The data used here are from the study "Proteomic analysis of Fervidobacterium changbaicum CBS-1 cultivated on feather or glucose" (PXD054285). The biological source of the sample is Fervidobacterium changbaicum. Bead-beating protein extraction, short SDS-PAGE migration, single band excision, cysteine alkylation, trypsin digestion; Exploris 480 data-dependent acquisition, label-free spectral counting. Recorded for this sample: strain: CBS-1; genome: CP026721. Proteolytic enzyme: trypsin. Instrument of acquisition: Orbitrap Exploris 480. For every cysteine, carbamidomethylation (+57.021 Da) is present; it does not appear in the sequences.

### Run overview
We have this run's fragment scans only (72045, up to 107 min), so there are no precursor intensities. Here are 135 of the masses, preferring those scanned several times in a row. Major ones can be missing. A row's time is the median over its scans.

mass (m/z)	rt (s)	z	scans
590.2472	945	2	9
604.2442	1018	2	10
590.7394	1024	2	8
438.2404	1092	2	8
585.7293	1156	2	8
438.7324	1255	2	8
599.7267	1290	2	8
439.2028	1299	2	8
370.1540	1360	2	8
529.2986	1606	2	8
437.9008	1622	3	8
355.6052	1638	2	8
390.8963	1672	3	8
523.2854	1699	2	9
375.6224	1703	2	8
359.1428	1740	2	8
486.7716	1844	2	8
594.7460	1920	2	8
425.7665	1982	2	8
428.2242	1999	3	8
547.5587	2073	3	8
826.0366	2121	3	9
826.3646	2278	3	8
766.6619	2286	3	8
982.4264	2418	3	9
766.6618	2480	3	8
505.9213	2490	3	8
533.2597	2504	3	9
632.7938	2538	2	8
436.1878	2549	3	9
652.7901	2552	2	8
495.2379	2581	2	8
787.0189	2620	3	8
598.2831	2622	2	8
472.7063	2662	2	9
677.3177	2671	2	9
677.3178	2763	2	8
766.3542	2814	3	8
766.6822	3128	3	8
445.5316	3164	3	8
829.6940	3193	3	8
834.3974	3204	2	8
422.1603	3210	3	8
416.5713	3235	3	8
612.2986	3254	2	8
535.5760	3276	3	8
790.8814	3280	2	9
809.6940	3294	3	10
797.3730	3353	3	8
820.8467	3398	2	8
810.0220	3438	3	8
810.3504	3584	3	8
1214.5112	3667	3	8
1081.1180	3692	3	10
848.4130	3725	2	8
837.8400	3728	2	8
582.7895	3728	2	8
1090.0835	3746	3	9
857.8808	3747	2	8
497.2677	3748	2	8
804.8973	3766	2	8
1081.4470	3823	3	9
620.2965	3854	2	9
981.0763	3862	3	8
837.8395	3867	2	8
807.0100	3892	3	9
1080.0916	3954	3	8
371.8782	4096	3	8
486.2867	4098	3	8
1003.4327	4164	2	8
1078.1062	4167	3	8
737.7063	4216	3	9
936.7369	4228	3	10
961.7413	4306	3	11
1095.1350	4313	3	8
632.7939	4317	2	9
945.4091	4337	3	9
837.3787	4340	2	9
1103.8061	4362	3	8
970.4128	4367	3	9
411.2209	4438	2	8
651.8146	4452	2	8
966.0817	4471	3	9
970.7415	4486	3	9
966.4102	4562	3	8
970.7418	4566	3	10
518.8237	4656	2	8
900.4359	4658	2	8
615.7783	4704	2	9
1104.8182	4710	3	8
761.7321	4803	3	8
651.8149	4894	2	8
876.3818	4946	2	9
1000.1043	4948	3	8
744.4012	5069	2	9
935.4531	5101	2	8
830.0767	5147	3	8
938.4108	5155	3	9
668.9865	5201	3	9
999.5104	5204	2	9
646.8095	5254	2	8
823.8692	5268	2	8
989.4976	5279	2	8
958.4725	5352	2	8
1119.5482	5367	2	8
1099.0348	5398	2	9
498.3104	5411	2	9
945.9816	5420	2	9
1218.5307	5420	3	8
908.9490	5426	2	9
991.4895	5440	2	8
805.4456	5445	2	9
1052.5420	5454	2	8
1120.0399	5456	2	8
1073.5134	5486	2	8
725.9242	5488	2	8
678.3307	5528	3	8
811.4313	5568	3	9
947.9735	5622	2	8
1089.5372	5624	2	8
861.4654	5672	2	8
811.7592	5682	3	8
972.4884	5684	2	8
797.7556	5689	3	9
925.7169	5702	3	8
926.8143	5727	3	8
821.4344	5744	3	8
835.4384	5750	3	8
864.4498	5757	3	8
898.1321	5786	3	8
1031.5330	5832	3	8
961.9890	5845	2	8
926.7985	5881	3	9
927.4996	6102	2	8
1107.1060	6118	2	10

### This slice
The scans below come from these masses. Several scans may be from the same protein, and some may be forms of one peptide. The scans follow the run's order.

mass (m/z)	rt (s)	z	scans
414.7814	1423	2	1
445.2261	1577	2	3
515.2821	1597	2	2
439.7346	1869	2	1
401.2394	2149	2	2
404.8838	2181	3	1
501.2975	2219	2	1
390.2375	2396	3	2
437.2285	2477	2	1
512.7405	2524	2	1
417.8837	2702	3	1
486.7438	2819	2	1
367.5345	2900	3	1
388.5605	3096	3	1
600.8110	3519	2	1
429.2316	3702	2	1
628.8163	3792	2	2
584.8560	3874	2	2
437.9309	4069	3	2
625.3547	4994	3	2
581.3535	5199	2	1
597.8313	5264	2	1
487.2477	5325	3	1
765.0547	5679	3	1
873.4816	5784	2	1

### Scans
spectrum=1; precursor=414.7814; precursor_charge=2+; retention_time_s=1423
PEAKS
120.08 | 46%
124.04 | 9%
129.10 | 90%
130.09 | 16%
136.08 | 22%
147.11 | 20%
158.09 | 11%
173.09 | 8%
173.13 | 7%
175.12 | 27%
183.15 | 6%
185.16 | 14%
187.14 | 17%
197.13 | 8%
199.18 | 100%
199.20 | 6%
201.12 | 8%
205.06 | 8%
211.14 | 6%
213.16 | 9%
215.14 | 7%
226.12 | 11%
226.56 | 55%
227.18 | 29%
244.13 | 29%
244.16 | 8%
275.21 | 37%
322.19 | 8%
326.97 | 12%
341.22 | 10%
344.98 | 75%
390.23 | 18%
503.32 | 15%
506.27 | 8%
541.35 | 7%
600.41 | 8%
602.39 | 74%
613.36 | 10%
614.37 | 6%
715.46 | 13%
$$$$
Ions assigned:
129.10: y1-H2O
130.09: y1-NH3
147.11: y1
199.18: a2
227.18: b2
275.21: y2
390.23: y3
503.32: y4
602.39: y5
Best hit: LIVIDKK
Confidence in the match: very strong, 99%
From: Uncharacterized protein (CBS1_03345, A0ABX5QR59)

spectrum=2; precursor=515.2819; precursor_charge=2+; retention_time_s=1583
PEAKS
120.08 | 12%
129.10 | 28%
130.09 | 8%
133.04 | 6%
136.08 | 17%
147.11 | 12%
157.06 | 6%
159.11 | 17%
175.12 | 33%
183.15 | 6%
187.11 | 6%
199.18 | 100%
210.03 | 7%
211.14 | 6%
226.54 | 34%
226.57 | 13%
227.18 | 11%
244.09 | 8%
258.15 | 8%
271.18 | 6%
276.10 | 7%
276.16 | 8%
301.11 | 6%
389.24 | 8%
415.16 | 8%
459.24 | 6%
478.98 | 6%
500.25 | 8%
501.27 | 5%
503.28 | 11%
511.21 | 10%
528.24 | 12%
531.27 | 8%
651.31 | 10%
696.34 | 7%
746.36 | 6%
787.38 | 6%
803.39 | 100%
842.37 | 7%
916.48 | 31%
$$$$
Ions assigned:
129.10: y1-H2O
130.09: y1-NH3
147.11: y1
199.18: a2
227.18: b2
244.09: internal NE
258.15: y2-H2O
276.16: y2
301.11: internal GNE
389.24: y3
415.16: internal GNEN
503.28: y4
746.36: y6
803.39: y7
916.48: y8
Best hit: IIGNENIEK
Confidence in the match: very strong, 99%
From: Uncharacterized protein (CBS1_09420, A0ABX5QTT7)

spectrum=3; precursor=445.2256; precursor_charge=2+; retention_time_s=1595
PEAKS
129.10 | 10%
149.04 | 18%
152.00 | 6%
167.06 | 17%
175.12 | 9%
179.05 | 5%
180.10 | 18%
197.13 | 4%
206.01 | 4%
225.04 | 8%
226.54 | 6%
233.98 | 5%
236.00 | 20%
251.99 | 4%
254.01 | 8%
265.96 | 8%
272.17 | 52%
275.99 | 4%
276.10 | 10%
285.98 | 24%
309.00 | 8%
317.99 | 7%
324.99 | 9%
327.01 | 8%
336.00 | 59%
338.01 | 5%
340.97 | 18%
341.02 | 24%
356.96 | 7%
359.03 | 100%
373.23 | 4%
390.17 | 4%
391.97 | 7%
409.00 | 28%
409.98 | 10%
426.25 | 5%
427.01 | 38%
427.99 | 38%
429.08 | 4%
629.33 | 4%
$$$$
Ions assigned:
175.12: y1
197.13: b2-CH4SO
272.17: y2
390.17: b3
629.33: y5
Best hit: IM(ox)EIDPR
Confidence in the match: weak, 50%
Lower-ranked matches: other, weak, 50%
From: Tetratricopeptide repeat protein (CBS1_03950, A0ABX5QR68), if the peptide is right

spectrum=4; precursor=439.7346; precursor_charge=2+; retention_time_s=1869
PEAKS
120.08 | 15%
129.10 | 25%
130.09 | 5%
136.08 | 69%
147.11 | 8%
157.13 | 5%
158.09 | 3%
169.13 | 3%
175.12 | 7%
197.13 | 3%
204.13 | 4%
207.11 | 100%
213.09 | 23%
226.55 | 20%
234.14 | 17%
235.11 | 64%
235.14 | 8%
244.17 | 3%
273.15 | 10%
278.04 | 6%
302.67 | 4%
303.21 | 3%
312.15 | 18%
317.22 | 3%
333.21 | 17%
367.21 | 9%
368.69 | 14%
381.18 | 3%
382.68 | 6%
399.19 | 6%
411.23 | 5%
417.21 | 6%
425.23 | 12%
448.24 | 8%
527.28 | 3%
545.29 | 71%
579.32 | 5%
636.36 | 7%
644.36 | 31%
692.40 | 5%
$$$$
Ions assigned:
129.10: y1-H2O
130.09: y1-NH3
136.08: Imm-Y
147.11: y1
169.13: internal VP-CO
197.13: internal VP
207.11: a2
213.09: internal PD
234.14: y2
235.11: b2
273.15: y5++
312.15: internal VPD
333.21: y3
399.19: internal PDVS
448.24: y4
527.28: y5-H2O
545.29: y5
644.36: y6
Best hit: AYVPDVSK
Confidence in the match: very strong, 99%
From: NADH:ubiquinone reductase (Na(+)-transporting) subunit D (CBS1_01470, A0ABX5QQ88)

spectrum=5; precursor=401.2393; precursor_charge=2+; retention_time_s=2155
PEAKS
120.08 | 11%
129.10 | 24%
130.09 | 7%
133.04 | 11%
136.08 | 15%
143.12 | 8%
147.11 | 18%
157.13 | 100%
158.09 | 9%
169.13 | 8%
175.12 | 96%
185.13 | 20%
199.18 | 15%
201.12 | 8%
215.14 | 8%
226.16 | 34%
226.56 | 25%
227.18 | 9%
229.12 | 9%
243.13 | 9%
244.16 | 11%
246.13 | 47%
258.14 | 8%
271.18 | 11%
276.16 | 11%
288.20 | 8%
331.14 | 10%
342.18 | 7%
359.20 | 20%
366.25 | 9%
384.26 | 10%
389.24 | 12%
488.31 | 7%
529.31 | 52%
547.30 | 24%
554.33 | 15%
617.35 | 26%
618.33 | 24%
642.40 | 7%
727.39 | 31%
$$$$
Ions assigned:
129.10: y1-H2O
130.09: y1-NH3
147.11: y1
157.13: a2
185.13: b2
258.14: y2-H2O
276.16: y2
389.24: y3
488.31: y4
617.35: y5
Best hit: AIEVLEK
Confidence in the match: strong, 90%
From: Tetratricopeptide repeat protein (CBS1_03950, A0ABX5QR68)

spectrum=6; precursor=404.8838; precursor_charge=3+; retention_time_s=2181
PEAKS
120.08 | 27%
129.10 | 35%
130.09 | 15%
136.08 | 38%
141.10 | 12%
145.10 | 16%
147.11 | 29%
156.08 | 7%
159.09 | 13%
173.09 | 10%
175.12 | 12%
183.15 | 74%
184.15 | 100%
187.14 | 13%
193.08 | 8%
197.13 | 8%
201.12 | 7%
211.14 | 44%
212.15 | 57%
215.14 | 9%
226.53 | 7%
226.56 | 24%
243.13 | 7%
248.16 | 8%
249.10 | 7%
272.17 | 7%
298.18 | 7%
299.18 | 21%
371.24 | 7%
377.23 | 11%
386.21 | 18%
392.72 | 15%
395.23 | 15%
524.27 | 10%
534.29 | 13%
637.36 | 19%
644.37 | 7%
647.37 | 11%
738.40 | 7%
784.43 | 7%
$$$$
Ions assigned:
129.10: y1-H2O
130.09: y1-NH3
147.11: y1
159.09: Imm-W
272.17: a2
392.72: y7++
534.29: y5
647.37: y6
784.43: y7
Best hit: LWEHLTQASK
Confidence in the match: strong, 90%
From: Signal peptidase I (CBS1_01365, A0ABX5QQ93)

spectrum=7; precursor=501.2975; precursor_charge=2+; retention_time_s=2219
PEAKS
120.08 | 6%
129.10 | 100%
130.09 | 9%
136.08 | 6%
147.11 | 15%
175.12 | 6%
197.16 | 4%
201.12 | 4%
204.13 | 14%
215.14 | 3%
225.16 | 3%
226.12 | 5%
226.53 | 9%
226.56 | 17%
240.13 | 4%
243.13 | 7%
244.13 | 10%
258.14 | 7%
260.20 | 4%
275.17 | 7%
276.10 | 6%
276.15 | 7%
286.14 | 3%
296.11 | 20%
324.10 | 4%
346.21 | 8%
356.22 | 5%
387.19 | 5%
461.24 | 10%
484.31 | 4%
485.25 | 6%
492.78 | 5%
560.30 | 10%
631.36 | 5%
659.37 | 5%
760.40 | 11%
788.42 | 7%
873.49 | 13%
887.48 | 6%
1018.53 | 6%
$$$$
Ions assigned:
129.10: y1-H2O
130.09: y1-NH3
147.11: y1
225.16: b2-NH3
258.14: y2-H2O
276.15: y2
356.22: internal LEL
387.19: y3-H2O
484.31: b4
485.25: internal ELLE
492.78: prec-NH3++
631.36: y5
760.40: y6
873.49: y7
Best hit: KLELLEEK
Confidence in the match: very strong, 99%
From: Tetratricopeptide repeat protein (CBS1_03950, A0ABX5QR68)
Further peaks fit a co-eluting peptide: LKDKMVEVVDAAGK, 3+, precursor 501.61. Ions: y2 204.13, y3 275.17, y4 346.21, y5 461.24, y6 560.30, y7 659.37, y8 788.42, y9 887.48

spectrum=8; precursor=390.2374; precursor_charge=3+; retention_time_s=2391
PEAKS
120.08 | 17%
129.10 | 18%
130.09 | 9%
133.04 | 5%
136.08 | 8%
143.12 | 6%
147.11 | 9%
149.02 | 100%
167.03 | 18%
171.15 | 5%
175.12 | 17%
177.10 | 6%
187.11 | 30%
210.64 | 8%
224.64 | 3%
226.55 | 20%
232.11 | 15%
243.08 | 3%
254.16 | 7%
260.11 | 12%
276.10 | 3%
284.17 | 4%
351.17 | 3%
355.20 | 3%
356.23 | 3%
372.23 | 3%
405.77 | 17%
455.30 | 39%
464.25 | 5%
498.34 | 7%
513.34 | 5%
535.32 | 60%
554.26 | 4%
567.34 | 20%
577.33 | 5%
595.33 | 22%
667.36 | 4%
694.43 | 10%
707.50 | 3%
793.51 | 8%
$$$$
Ions assigned:
133.04: Imm-C(cam)
175.12: y1
232.11: a2
260.11: b2
356.23: y6++
405.77: y7++
455.30: y8++
498.34: y4
535.32: y9++
694.43: y6-NH3
793.51: y7-NH3
Best hit: VCVVGRPILR
Confidence in the match: very strong, 99%
From: Signal peptidase I (CBS1_01365, A0ABX5QQ93)

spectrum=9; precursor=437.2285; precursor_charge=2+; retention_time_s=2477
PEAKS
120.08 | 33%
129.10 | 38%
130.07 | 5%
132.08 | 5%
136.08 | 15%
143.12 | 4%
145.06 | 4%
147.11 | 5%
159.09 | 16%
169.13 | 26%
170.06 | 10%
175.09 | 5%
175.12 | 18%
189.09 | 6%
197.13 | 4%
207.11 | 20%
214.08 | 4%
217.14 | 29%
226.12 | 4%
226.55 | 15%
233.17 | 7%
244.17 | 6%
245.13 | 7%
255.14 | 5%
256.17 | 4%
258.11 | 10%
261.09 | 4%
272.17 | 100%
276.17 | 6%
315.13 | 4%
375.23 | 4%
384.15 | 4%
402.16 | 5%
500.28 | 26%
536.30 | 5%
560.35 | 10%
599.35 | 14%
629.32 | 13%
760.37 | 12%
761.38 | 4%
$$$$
Ions assigned:
175.12: y1
217.14: a2
245.13: b2
255.14: y2-NH3
261.09: internal ME
272.17: y2
500.28: y4
629.32: y5
760.37: y6
Best hit: IMEIDPR
Confidence in the match: very strong, 98%
From: Tetratricopeptide repeat protein (CBS1_03950, A0ABX5QR68)

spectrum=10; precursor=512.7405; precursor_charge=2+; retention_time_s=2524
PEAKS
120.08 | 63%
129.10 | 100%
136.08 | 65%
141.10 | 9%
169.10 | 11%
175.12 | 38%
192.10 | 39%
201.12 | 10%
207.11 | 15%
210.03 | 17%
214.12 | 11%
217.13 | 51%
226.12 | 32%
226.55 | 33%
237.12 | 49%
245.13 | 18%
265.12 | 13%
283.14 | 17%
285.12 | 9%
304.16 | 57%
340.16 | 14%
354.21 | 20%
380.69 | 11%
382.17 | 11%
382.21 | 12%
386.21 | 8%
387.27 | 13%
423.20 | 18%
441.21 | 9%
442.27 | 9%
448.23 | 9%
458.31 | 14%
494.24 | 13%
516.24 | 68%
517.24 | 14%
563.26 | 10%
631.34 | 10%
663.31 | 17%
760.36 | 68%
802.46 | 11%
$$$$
Ions assigned:
120.08: Imm-F
136.08: Imm-Y
175.12: y1
217.13: internal PF-CO
237.12: a2
245.13: internal PF
265.12: b2
304.16: y2
380.69: y6++
516.24: y4
663.31: y5
760.36: y6
Best hit: YTPFPDER
Confidence in the match: very strong, 98%
From: Signal peptidase I (CBS1_01365, A0ABX5QQ93)

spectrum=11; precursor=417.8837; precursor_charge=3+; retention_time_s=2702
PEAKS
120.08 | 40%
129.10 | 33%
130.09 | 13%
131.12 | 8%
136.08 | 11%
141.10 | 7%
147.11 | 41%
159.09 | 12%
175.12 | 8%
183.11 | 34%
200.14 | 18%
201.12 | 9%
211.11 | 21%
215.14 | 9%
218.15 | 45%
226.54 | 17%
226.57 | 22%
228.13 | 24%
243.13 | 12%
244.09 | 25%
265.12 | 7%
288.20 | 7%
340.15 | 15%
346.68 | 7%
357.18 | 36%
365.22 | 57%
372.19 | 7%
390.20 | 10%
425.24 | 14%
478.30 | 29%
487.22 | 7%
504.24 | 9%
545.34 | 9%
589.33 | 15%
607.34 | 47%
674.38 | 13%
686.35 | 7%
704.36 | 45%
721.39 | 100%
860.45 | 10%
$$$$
Ions assigned:
136.08: Imm-Y
159.09: Imm-W
175.12: y1
201.12: a2
211.11: b2-H2O
288.20: y2
545.34: y4
674.38: y5
Best hit: VEYWEKELR
Confidence in the match: strong, 85%
Lower-ranked matches: other, very weak, 15%
From: Tetratricopeptide repeat protein (CBS1_03950, A0ABX5QR68)

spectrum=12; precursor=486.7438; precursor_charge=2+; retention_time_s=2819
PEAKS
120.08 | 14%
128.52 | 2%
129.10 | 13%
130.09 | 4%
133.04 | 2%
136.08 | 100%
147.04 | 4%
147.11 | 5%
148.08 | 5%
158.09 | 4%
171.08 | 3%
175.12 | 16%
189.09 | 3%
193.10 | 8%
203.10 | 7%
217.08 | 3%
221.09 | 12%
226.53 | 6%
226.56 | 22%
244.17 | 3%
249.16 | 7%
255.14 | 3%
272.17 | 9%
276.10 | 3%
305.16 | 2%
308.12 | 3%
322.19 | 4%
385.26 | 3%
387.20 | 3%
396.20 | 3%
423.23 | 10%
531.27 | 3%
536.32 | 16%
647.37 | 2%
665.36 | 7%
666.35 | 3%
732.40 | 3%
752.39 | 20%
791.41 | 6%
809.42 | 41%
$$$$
Ions assigned:
120.08: Imm-F
136.08: Imm-Y
158.09: y1-NH3
175.12: y1
189.09: internal SE-CO
193.10: a2
217.08: internal SE
221.09: b2
305.16: y2-NH3
308.12: b3
322.19: y2
396.20: y7-H2O++
423.23: y3
536.32: y4
665.36: y5
752.39: y6
791.41: y7-H2O
809.42: y7
Best hit: YGSELTFR
Confidence in the match: very strong, 99%
From: Uncharacterized protein (CBS1_03345, A0ABX5QR59)

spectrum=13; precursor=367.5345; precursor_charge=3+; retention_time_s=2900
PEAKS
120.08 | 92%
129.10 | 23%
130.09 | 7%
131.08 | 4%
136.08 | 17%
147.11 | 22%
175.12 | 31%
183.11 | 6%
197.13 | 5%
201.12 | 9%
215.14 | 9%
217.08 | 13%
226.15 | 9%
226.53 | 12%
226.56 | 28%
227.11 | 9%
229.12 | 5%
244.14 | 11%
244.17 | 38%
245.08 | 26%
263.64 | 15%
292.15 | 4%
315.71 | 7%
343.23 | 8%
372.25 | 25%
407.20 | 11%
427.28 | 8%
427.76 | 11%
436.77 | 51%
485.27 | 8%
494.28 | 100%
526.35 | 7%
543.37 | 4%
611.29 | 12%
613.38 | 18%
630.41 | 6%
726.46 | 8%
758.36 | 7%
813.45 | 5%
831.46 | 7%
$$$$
Ions assigned:
120.08: Imm-F
129.10: y1-H2O
130.09: y1-NH3
136.08: Imm-Y
147.11: y1
226.15: y2-H2O
227.11: b2-NH3
244.14: b2
244.17: y2
343.23: y3
407.20: b3
611.29: b5
758.36: b6
Best hit: SRYFGFVPK
Confidence in the match: very strong, 99%
From: Signal peptidase I (CBS1_01365, A0ABX5QQ93)

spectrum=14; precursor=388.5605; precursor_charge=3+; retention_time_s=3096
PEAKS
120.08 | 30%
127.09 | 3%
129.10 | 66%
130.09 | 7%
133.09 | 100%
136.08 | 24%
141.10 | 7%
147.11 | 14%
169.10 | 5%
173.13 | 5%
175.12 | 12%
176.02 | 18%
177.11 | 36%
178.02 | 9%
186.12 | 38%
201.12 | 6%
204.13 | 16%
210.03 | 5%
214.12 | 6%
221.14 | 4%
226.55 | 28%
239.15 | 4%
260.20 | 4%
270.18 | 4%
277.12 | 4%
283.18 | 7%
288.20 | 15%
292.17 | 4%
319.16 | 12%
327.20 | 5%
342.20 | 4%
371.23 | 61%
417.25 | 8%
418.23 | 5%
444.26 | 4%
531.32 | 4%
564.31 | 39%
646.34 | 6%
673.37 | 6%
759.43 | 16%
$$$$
Ions assigned:
129.10: y1-H2O
130.09: y1-NH3
136.08: Imm-Y
147.11: y1
186.12: y2-H2O
204.13: y2
319.16: y3
418.23: y4
444.26: y8++
531.32: y5
646.34: y6
759.43: y7
Best hit: IYKLDLVDGK
Confidence in the match: very strong, 99%
From: Uncharacterized protein (CBS1_03345, A0ABX5QR59)

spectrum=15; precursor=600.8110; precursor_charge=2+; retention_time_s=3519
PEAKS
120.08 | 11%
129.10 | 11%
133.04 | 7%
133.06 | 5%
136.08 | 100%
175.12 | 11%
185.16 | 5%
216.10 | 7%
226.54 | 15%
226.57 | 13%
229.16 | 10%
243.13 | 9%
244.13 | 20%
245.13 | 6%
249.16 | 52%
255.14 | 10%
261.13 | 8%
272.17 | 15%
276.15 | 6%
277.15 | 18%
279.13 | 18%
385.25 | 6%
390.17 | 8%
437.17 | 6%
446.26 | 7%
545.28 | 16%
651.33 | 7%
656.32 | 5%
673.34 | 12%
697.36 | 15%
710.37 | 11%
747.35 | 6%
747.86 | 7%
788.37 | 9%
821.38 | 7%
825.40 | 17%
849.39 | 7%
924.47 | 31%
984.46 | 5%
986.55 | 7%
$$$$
Ions assigned:
129.10: y1-H2O
136.08: Imm-Y
243.13: internal IE
249.16: a2
276.15: y2
277.15: b2
437.17: internal DTYG
446.26: y4
710.37: y6
825.40: y7
924.47: y8
Best hit: YLVDTYGIEK
Confidence in the match: very strong, 99%
From: Uncharacterized protein (CBS1_03345, A0ABX5QR59)

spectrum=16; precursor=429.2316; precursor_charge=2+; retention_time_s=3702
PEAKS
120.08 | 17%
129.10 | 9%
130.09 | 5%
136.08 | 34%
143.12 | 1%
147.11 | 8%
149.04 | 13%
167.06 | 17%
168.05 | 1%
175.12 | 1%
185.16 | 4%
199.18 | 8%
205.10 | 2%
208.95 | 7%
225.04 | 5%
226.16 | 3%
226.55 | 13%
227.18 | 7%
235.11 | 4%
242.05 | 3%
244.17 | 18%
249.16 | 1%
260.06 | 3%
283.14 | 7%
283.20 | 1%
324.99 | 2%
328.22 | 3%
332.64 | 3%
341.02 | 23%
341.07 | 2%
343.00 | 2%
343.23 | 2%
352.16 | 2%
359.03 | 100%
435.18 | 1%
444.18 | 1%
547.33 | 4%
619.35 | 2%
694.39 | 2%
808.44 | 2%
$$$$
Compared with scan 13, the neutral mass is about 243.13 Da lighter. The peaks in common include scan 13's y1, y2 and y3.
Ions assigned:
120.08: Imm-F
129.10: y1-H2O
130.09: y1-NH3
136.08: Imm-Y
147.11: y1
226.16: y2-H2O
244.17: y2
283.14: a2
343.23: y3
352.16: internal FGF
547.33: y5
694.39: y6
Best hit: YFGFVPK
Confidence in the match: very strong, 98%
From: Signal peptidase I (CBS1_01365, A0ABX5QQ93)

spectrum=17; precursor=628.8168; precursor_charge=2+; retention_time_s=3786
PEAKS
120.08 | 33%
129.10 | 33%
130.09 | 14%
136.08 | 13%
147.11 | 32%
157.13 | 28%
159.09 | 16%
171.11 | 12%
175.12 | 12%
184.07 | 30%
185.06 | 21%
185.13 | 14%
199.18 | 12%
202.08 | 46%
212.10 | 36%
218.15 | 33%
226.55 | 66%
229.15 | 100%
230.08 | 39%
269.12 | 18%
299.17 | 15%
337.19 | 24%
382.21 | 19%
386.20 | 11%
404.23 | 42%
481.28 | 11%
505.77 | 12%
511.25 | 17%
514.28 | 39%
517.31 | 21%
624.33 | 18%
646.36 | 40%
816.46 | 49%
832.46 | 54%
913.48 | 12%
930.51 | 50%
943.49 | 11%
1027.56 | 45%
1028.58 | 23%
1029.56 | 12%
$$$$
Ions assigned:
129.10: y1-H2O
130.09: y1-NH3
147.11: y1
159.09: Imm-W
171.11: internal GI
202.08: a2
212.10: internal PN
218.15: y2
230.08: b2
269.12: internal PNG
382.21: internal PNGI
404.23: y3
505.77: y9-NH3++
511.25: internal PNGIE
514.28: y9++
517.31: y4
624.33: internal PNGIEI
646.36: y5
816.46: y7
913.48: y8-NH3
930.51: y8
1027.56: y9
Best hit: NDPNGIEIWAK
Confidence in the match: very strong, 99%
From: Tetratricopeptide repeat protein (CBS1_03950, A0ABX5QR68)

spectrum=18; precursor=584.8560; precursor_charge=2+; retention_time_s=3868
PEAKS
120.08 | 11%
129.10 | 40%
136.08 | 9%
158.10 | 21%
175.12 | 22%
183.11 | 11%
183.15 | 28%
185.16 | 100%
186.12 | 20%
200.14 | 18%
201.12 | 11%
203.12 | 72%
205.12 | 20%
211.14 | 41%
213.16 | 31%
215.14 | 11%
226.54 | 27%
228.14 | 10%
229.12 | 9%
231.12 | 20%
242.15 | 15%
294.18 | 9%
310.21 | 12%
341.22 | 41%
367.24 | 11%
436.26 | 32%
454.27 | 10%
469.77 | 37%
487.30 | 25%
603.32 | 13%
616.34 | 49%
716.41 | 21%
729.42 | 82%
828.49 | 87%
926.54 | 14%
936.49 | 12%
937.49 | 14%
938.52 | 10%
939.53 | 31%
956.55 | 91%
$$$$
Ions assigned:
175.12: y1
185.16: a2
200.14: internal QV-CO
213.16: b2
228.14: internal QV
242.15: internal IQ
341.22: b3
469.77: y8-H2O++
487.30: y4
616.34: y5
729.42: y6
828.49: y7
939.53: y8-NH3
956.55: y8
Best hit: VIQVIENVVR
Confidence in the match: very strong, 99%
From: Tetratricopeptide repeat protein (CBS1_03950, A0ABX5QR68)

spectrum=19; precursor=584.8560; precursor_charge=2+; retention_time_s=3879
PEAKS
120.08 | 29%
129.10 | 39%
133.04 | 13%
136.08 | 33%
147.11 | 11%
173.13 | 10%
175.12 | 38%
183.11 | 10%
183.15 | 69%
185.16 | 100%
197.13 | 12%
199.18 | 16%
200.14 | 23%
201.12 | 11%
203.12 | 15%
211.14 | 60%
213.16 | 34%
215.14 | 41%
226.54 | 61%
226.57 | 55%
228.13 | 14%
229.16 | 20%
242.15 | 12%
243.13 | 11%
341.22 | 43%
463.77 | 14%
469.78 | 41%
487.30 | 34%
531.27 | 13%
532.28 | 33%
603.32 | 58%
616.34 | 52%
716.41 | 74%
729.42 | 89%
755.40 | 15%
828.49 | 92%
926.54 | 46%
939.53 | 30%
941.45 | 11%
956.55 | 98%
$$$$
The same precursor as scan 18 and at about the same time. The peaks in common include that scan's b2, b3, y1, y4, y5, y6, y7 and y8.
Ions assigned:
175.12: y1
185.16: a2
200.14: internal QV-CO
213.16: b2
215.14: internal IE-CO
228.13: internal QV
242.15: internal IQ
243.13: internal IE
341.22: b3
469.78: y8-H2O++
487.30: y4
616.34: y5
729.42: y6
828.49: y7
939.53: y8-NH3
956.55: y8
Best hit: VIQVIENVVR
Confidence in the match: very strong, 99%
From: Tetratricopeptide repeat protein (CBS1_03950, A0ABX5QR68)

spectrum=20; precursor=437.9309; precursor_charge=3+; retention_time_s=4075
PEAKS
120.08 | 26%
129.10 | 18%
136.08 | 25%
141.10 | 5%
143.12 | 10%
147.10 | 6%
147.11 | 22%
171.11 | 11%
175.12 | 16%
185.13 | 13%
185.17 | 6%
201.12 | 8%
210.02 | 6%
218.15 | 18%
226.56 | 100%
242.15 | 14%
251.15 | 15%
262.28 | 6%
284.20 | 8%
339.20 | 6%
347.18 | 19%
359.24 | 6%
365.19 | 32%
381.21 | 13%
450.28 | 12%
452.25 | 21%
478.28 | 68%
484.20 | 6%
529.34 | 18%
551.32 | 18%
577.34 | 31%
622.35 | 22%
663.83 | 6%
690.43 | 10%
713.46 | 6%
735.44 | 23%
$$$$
Ions assigned:
129.10: y1-H2O
136.08: Imm-Y
143.12: internal AV-CO
147.11: y1
171.11: internal AV
185.13: internal LA
201.12: y2-NH3
218.15: y2
242.15: internal AVA
251.15: b2
284.20: internal VLA
347.18: b3-H2O
365.19: b3
381.21: y3
450.28: a4
452.25: y4
478.28: b4
551.32: y5
577.34: b5
622.35: y6
690.43: b6
735.44: y7
Best hit: HLNLVLAVAYAK
Confidence in the match: very strong, 99%
From: Tetratricopeptide repeat protein (CBS1_03950, A0ABX5QR68)

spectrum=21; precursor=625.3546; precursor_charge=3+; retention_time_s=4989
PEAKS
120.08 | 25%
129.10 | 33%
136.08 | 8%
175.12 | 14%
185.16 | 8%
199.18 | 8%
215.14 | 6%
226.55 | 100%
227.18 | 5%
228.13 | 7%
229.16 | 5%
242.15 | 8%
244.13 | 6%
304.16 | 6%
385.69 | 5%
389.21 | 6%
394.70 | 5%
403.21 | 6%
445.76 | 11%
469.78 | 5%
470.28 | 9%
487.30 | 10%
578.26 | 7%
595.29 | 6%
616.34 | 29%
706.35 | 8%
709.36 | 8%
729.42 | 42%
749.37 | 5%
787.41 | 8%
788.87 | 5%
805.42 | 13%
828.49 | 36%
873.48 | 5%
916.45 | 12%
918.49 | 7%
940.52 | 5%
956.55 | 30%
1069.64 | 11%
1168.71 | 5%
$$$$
Compared with scan 18, this peptide measures about 705.34 Da heavier. Recurring here: scan 18's y1, y4, y5, y6, y7 and y8.
Ions assigned:
136.08: Imm-Y
175.12: y1
228.13: internal QV
242.15: internal IQ
244.13: internal DK
394.70: b7-NH3++
403.21: b7++
469.78: y8-H2O++
470.28: y4-NH3
487.30: y4
578.26: b5
616.34: y5
706.35: b6
729.42: y6
787.41: b7-H2O
805.42: b7
828.49: y7
873.48: y15++
956.55: y8
1069.64: y9
1168.71: y10
Best hit: KGNYDKVIQVIENVVR
Confidence in the match: very strong, 99%
From: Tetratricopeptide repeat protein (CBS1_03950, A0ABX5QR68)

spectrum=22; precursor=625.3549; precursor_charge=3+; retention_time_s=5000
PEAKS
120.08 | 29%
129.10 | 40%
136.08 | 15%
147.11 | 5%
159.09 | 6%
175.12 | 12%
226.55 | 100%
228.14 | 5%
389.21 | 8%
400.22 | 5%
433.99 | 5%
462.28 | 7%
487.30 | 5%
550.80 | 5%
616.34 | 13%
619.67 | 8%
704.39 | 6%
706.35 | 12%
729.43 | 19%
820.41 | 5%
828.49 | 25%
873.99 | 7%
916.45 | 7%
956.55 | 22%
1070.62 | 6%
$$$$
The same precursor as scan 21 and at about the same time. Recurring here: that scan's b6, y1, y4, y5, y6, y7 and y8.
Ions assigned:
136.08: Imm-Y
175.12: y1
487.30: y4
616.34: y5
619.67: prec-NH3+++
706.35: b6
729.43: y6
828.49: y7
956.55: y8
Best hit: KGNYDKVIQVIENVVR
Confidence in the match: strong, 90%
From: Tetratricopeptide repeat protein (CBS1_03950, A0ABX5QR68)

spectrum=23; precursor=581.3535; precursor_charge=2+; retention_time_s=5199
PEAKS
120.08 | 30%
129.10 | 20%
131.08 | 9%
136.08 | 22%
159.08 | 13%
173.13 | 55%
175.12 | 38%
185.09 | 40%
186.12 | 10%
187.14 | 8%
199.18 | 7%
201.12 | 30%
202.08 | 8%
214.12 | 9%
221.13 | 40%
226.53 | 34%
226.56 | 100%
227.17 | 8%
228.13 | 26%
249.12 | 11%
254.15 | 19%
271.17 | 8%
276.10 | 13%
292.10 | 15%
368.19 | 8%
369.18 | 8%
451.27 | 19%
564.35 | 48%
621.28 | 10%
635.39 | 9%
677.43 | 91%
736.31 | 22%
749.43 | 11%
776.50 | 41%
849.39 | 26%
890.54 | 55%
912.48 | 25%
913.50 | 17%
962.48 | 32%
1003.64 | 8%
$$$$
Ions assigned:
131.08: a2
136.08: Imm-Y
159.08: b2
175.12: y1
254.15: b3-H2O
271.17: y2-NH3
368.19: b4-H2O
369.18: b4-NH3
451.27: y3
564.35: y4
677.43: y5
776.50: y6
890.54: y7
1003.64: y8
Best hit: GTLNVILYLR
Confidence in the match: very strong, 99%
From: Uncharacterized protein (CBS1_09420, A0ABX5QTT7)

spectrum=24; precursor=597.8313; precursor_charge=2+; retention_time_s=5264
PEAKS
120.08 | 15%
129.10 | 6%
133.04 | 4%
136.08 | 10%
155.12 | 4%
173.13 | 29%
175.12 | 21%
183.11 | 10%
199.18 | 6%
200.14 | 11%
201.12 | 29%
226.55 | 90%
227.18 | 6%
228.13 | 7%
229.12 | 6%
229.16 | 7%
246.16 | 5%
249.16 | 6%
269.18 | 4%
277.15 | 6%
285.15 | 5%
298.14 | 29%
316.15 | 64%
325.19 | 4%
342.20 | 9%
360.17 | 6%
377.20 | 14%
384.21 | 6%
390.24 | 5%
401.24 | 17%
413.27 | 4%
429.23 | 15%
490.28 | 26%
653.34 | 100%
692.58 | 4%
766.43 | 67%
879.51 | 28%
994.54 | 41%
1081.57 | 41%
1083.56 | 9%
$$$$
Ions assigned:
136.08: Imm-Y
173.13: a2
175.12: y1
183.11: b2-H2O
199.18: internal LL-CO
201.12: b2
227.18: internal LL
229.12: internal DL
246.16: y2
249.16: internal LY-CO
277.15: internal LY
298.14: b3-H2O
316.15: b3
342.20: internal DLL
360.17: y3-NH3
377.20: y3
390.24: internal LLY
401.24: a4
429.23: b4
490.28: y4
653.34: y5
766.43: y6
879.51: y7
994.54: y8
1081.57: y9
Best hit: LSDLLYIMAR
Confidence in the match: very strong, 99%
From: Corrinoid adenosyltransferase (CBS1_00915, A0ABX5QQB4)

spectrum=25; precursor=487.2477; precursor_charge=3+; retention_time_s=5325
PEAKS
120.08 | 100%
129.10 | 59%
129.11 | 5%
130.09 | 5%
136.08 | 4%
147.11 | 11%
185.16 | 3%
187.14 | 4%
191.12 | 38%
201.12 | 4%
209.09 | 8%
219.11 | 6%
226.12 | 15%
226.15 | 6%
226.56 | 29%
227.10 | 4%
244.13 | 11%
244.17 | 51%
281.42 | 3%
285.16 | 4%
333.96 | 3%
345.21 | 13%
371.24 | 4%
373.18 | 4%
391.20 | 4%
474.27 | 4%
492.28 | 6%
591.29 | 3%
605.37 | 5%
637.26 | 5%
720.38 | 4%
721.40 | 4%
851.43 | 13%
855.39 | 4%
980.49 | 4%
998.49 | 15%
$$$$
Ions assigned:
120.08: Imm-F
129.10: y1-H2O
130.09: y1-NH3
147.11: y1
191.12: a2
219.11: b2
244.13: internal DK
244.17: y2
345.21: y3
391.20: internal FDK
474.27: y4-H2O
492.28: y4
591.29: b5-H2O
605.37: y5
720.38: y6
851.43: y7
855.39: b7
980.49: y8-H2O
998.49: y8
Best hit: AFDKFMDLFTPK
Confidence in the match: very strong, 99%
From: Signal peptidase I (CBS1_01365, A0ABX5QQ93)

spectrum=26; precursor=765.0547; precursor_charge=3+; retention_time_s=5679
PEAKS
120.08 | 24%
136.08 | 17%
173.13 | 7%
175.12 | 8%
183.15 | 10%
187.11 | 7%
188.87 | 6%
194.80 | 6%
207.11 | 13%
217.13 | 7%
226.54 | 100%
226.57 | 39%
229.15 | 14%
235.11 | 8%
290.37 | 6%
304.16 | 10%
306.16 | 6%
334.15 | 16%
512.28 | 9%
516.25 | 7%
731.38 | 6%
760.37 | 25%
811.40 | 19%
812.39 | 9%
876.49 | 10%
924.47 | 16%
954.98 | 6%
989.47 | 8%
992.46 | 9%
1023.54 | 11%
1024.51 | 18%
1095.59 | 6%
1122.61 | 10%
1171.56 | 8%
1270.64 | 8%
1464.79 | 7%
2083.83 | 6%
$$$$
Compared with scan 10, this peptide measures about 1268.68 Da heavier. Recurring here: scan 10's y1, y2 and y6.
Ions assigned:
120.08: Imm-F
136.08: Imm-Y
175.12: y1
304.16: y2
512.28: b9++
760.37: y6
811.40: b7
924.47: b8
1023.54: b9
1122.61: b10
1171.56: y9
1270.64: y10
Best hit: REPEIGEIVVFYTPFPDER
Confidence in the match: strong, 90%
From: Signal peptidase I (CBS1_01365, A0ABX5QQ93)

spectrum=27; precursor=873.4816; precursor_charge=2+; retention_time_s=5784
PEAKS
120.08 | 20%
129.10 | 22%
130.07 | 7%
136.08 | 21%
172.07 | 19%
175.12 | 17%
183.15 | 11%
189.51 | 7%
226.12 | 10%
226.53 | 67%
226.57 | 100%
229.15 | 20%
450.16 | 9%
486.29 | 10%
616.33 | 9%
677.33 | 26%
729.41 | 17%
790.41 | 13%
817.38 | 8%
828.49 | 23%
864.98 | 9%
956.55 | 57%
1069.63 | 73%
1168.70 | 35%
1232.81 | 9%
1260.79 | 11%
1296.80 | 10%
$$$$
Relative to scan 21, the neutral mass is about 128.09 Da lighter. Shared peaks include that scan's y1, y5, y6, y7, y8, y9 and y10. Moved by the same mass: that scan's b5 to 450.16 (b4 here), b7 to 677.33 (b6 here).
Ions assigned:
136.08: Imm-Y
172.07: b2
175.12: y1
450.16: b4
616.33: y5
677.33: b6
729.41: y6
790.41: b7
828.49: y7
956.55: y8
1069.63: y9
1168.70: y10
1296.80: y11
Best hit: GNYDKVIQVIENVVR
Confidence in the match: very strong, 99%
From: Tetratricopeptide repeat protein (CBS1_03950, A0ABX5QR68)

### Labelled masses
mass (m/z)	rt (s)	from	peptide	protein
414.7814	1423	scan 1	LIVIDKK	Uncharacterized protein (A0ABX5QR59)
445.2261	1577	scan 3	IM(ox)EIDPR (only a guess)	Tetratricopeptide repeat protein (A0ABX5QR68), if the peptide is right
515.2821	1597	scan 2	IIGNENIEK	Uncharacterized protein (A0ABX5QTT7)
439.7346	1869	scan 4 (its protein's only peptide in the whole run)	AYVPDVSK	NADH:ubiquinone reductase (Na(+)-transporting) subunit D (A0ABX5QQ88) (rests on one peptide)
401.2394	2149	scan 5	AIEVLEK	Tetratricopeptide repeat protein (A0ABX5QR68)
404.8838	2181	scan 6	LWEHLTQASK	Signal peptidase I (A0ABX5QQ93)
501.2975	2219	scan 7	KLELLEEK	Tetratricopeptide repeat protein (A0ABX5QR68)
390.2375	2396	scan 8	VCVVGRPILR	Signal peptidase I (A0ABX5QQ93)
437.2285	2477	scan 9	IMEIDPR	Tetratricopeptide repeat protein (A0ABX5QR68)
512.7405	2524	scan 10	YTPFPDER	Signal peptidase I (A0ABX5QQ93)
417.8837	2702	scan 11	VEYWEKELR	Tetratricopeptide repeat protein (A0ABX5QR68)
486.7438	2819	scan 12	YGSELTFR	Uncharacterized protein (A0ABX5QR59)
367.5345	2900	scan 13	SRYFGFVPK	Signal peptidase I (A0ABX5QQ93)
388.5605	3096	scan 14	IYKLDLVDGK	Uncharacterized protein (A0ABX5QR59)
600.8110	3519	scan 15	YLVDTYGIEK	Uncharacterized protein (A0ABX5QR59)
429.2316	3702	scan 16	YFGFVPK	Signal peptidase I (A0ABX5QQ93)
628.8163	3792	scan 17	NDPNGIEIWAK	Tetratricopeptide repeat protein (A0ABX5QR68)
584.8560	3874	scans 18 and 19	VIQVIENVVR	Tetratricopeptide repeat protein (A0ABX5QR68)
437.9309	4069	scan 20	HLNLVLAVAYAK	Tetratricopeptide repeat protein (A0ABX5QR68)
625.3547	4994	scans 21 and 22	KGNYDKVIQVIENVVR	Tetratricopeptide repeat protein (A0ABX5QR68)
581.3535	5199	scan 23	GTLNVILYLR	Uncharacterized protein (A0ABX5QTT7)
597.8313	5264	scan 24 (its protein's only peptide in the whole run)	LSDLLYIMAR	Corrinoid adenosyltransferase (A0ABX5QQB4) (rests on one peptide)
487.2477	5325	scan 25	AFDKFMDLFTPK	Signal peptidase I (A0ABX5QQ93)
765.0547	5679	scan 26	REPEIGEIVVFYTPFPDER	Signal peptidase I (A0ABX5QQ93)
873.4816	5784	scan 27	GNYDKVIQVIENVVR	Tetratricopeptide repeat protein (A0ABX5QR68)

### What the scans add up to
- Scans 1, 12, 14 and 15: 4 peptides of Uncharacterized protein (CBS1_03345, A0ABX5QR59). These scans cover residues 227-236, 299-308, 330-336 and 558-565 of its 888 residues.
- Scans 2 and 23: 2 peptides of Uncharacterized protein (CBS1_09420, A0ABX5QTT7). These scans cover residues 37-45 and 97-106 of its 452 residues.
- Scans 5, 7, 9, 11, 17, 18, 19, 20, 21, 22 and 27: 9 peptides of Tetratricopeptide repeat protein (CBS1_03950, A0ABX5QR68). These scans cover residues 55-62, 186-194, 219-225, 260-277, 282-297 and 304-315 of its 359 residues. Scan 3 may belong here too.
- Scans 6, 8, 10, 13, 16, 25 and 26: 7 peptides of Signal peptidase I (CBS1_01365, A0ABX5QQ93). These scans cover residues 71-89, 96-107, 164-173 and 264-282 of its 300 residues.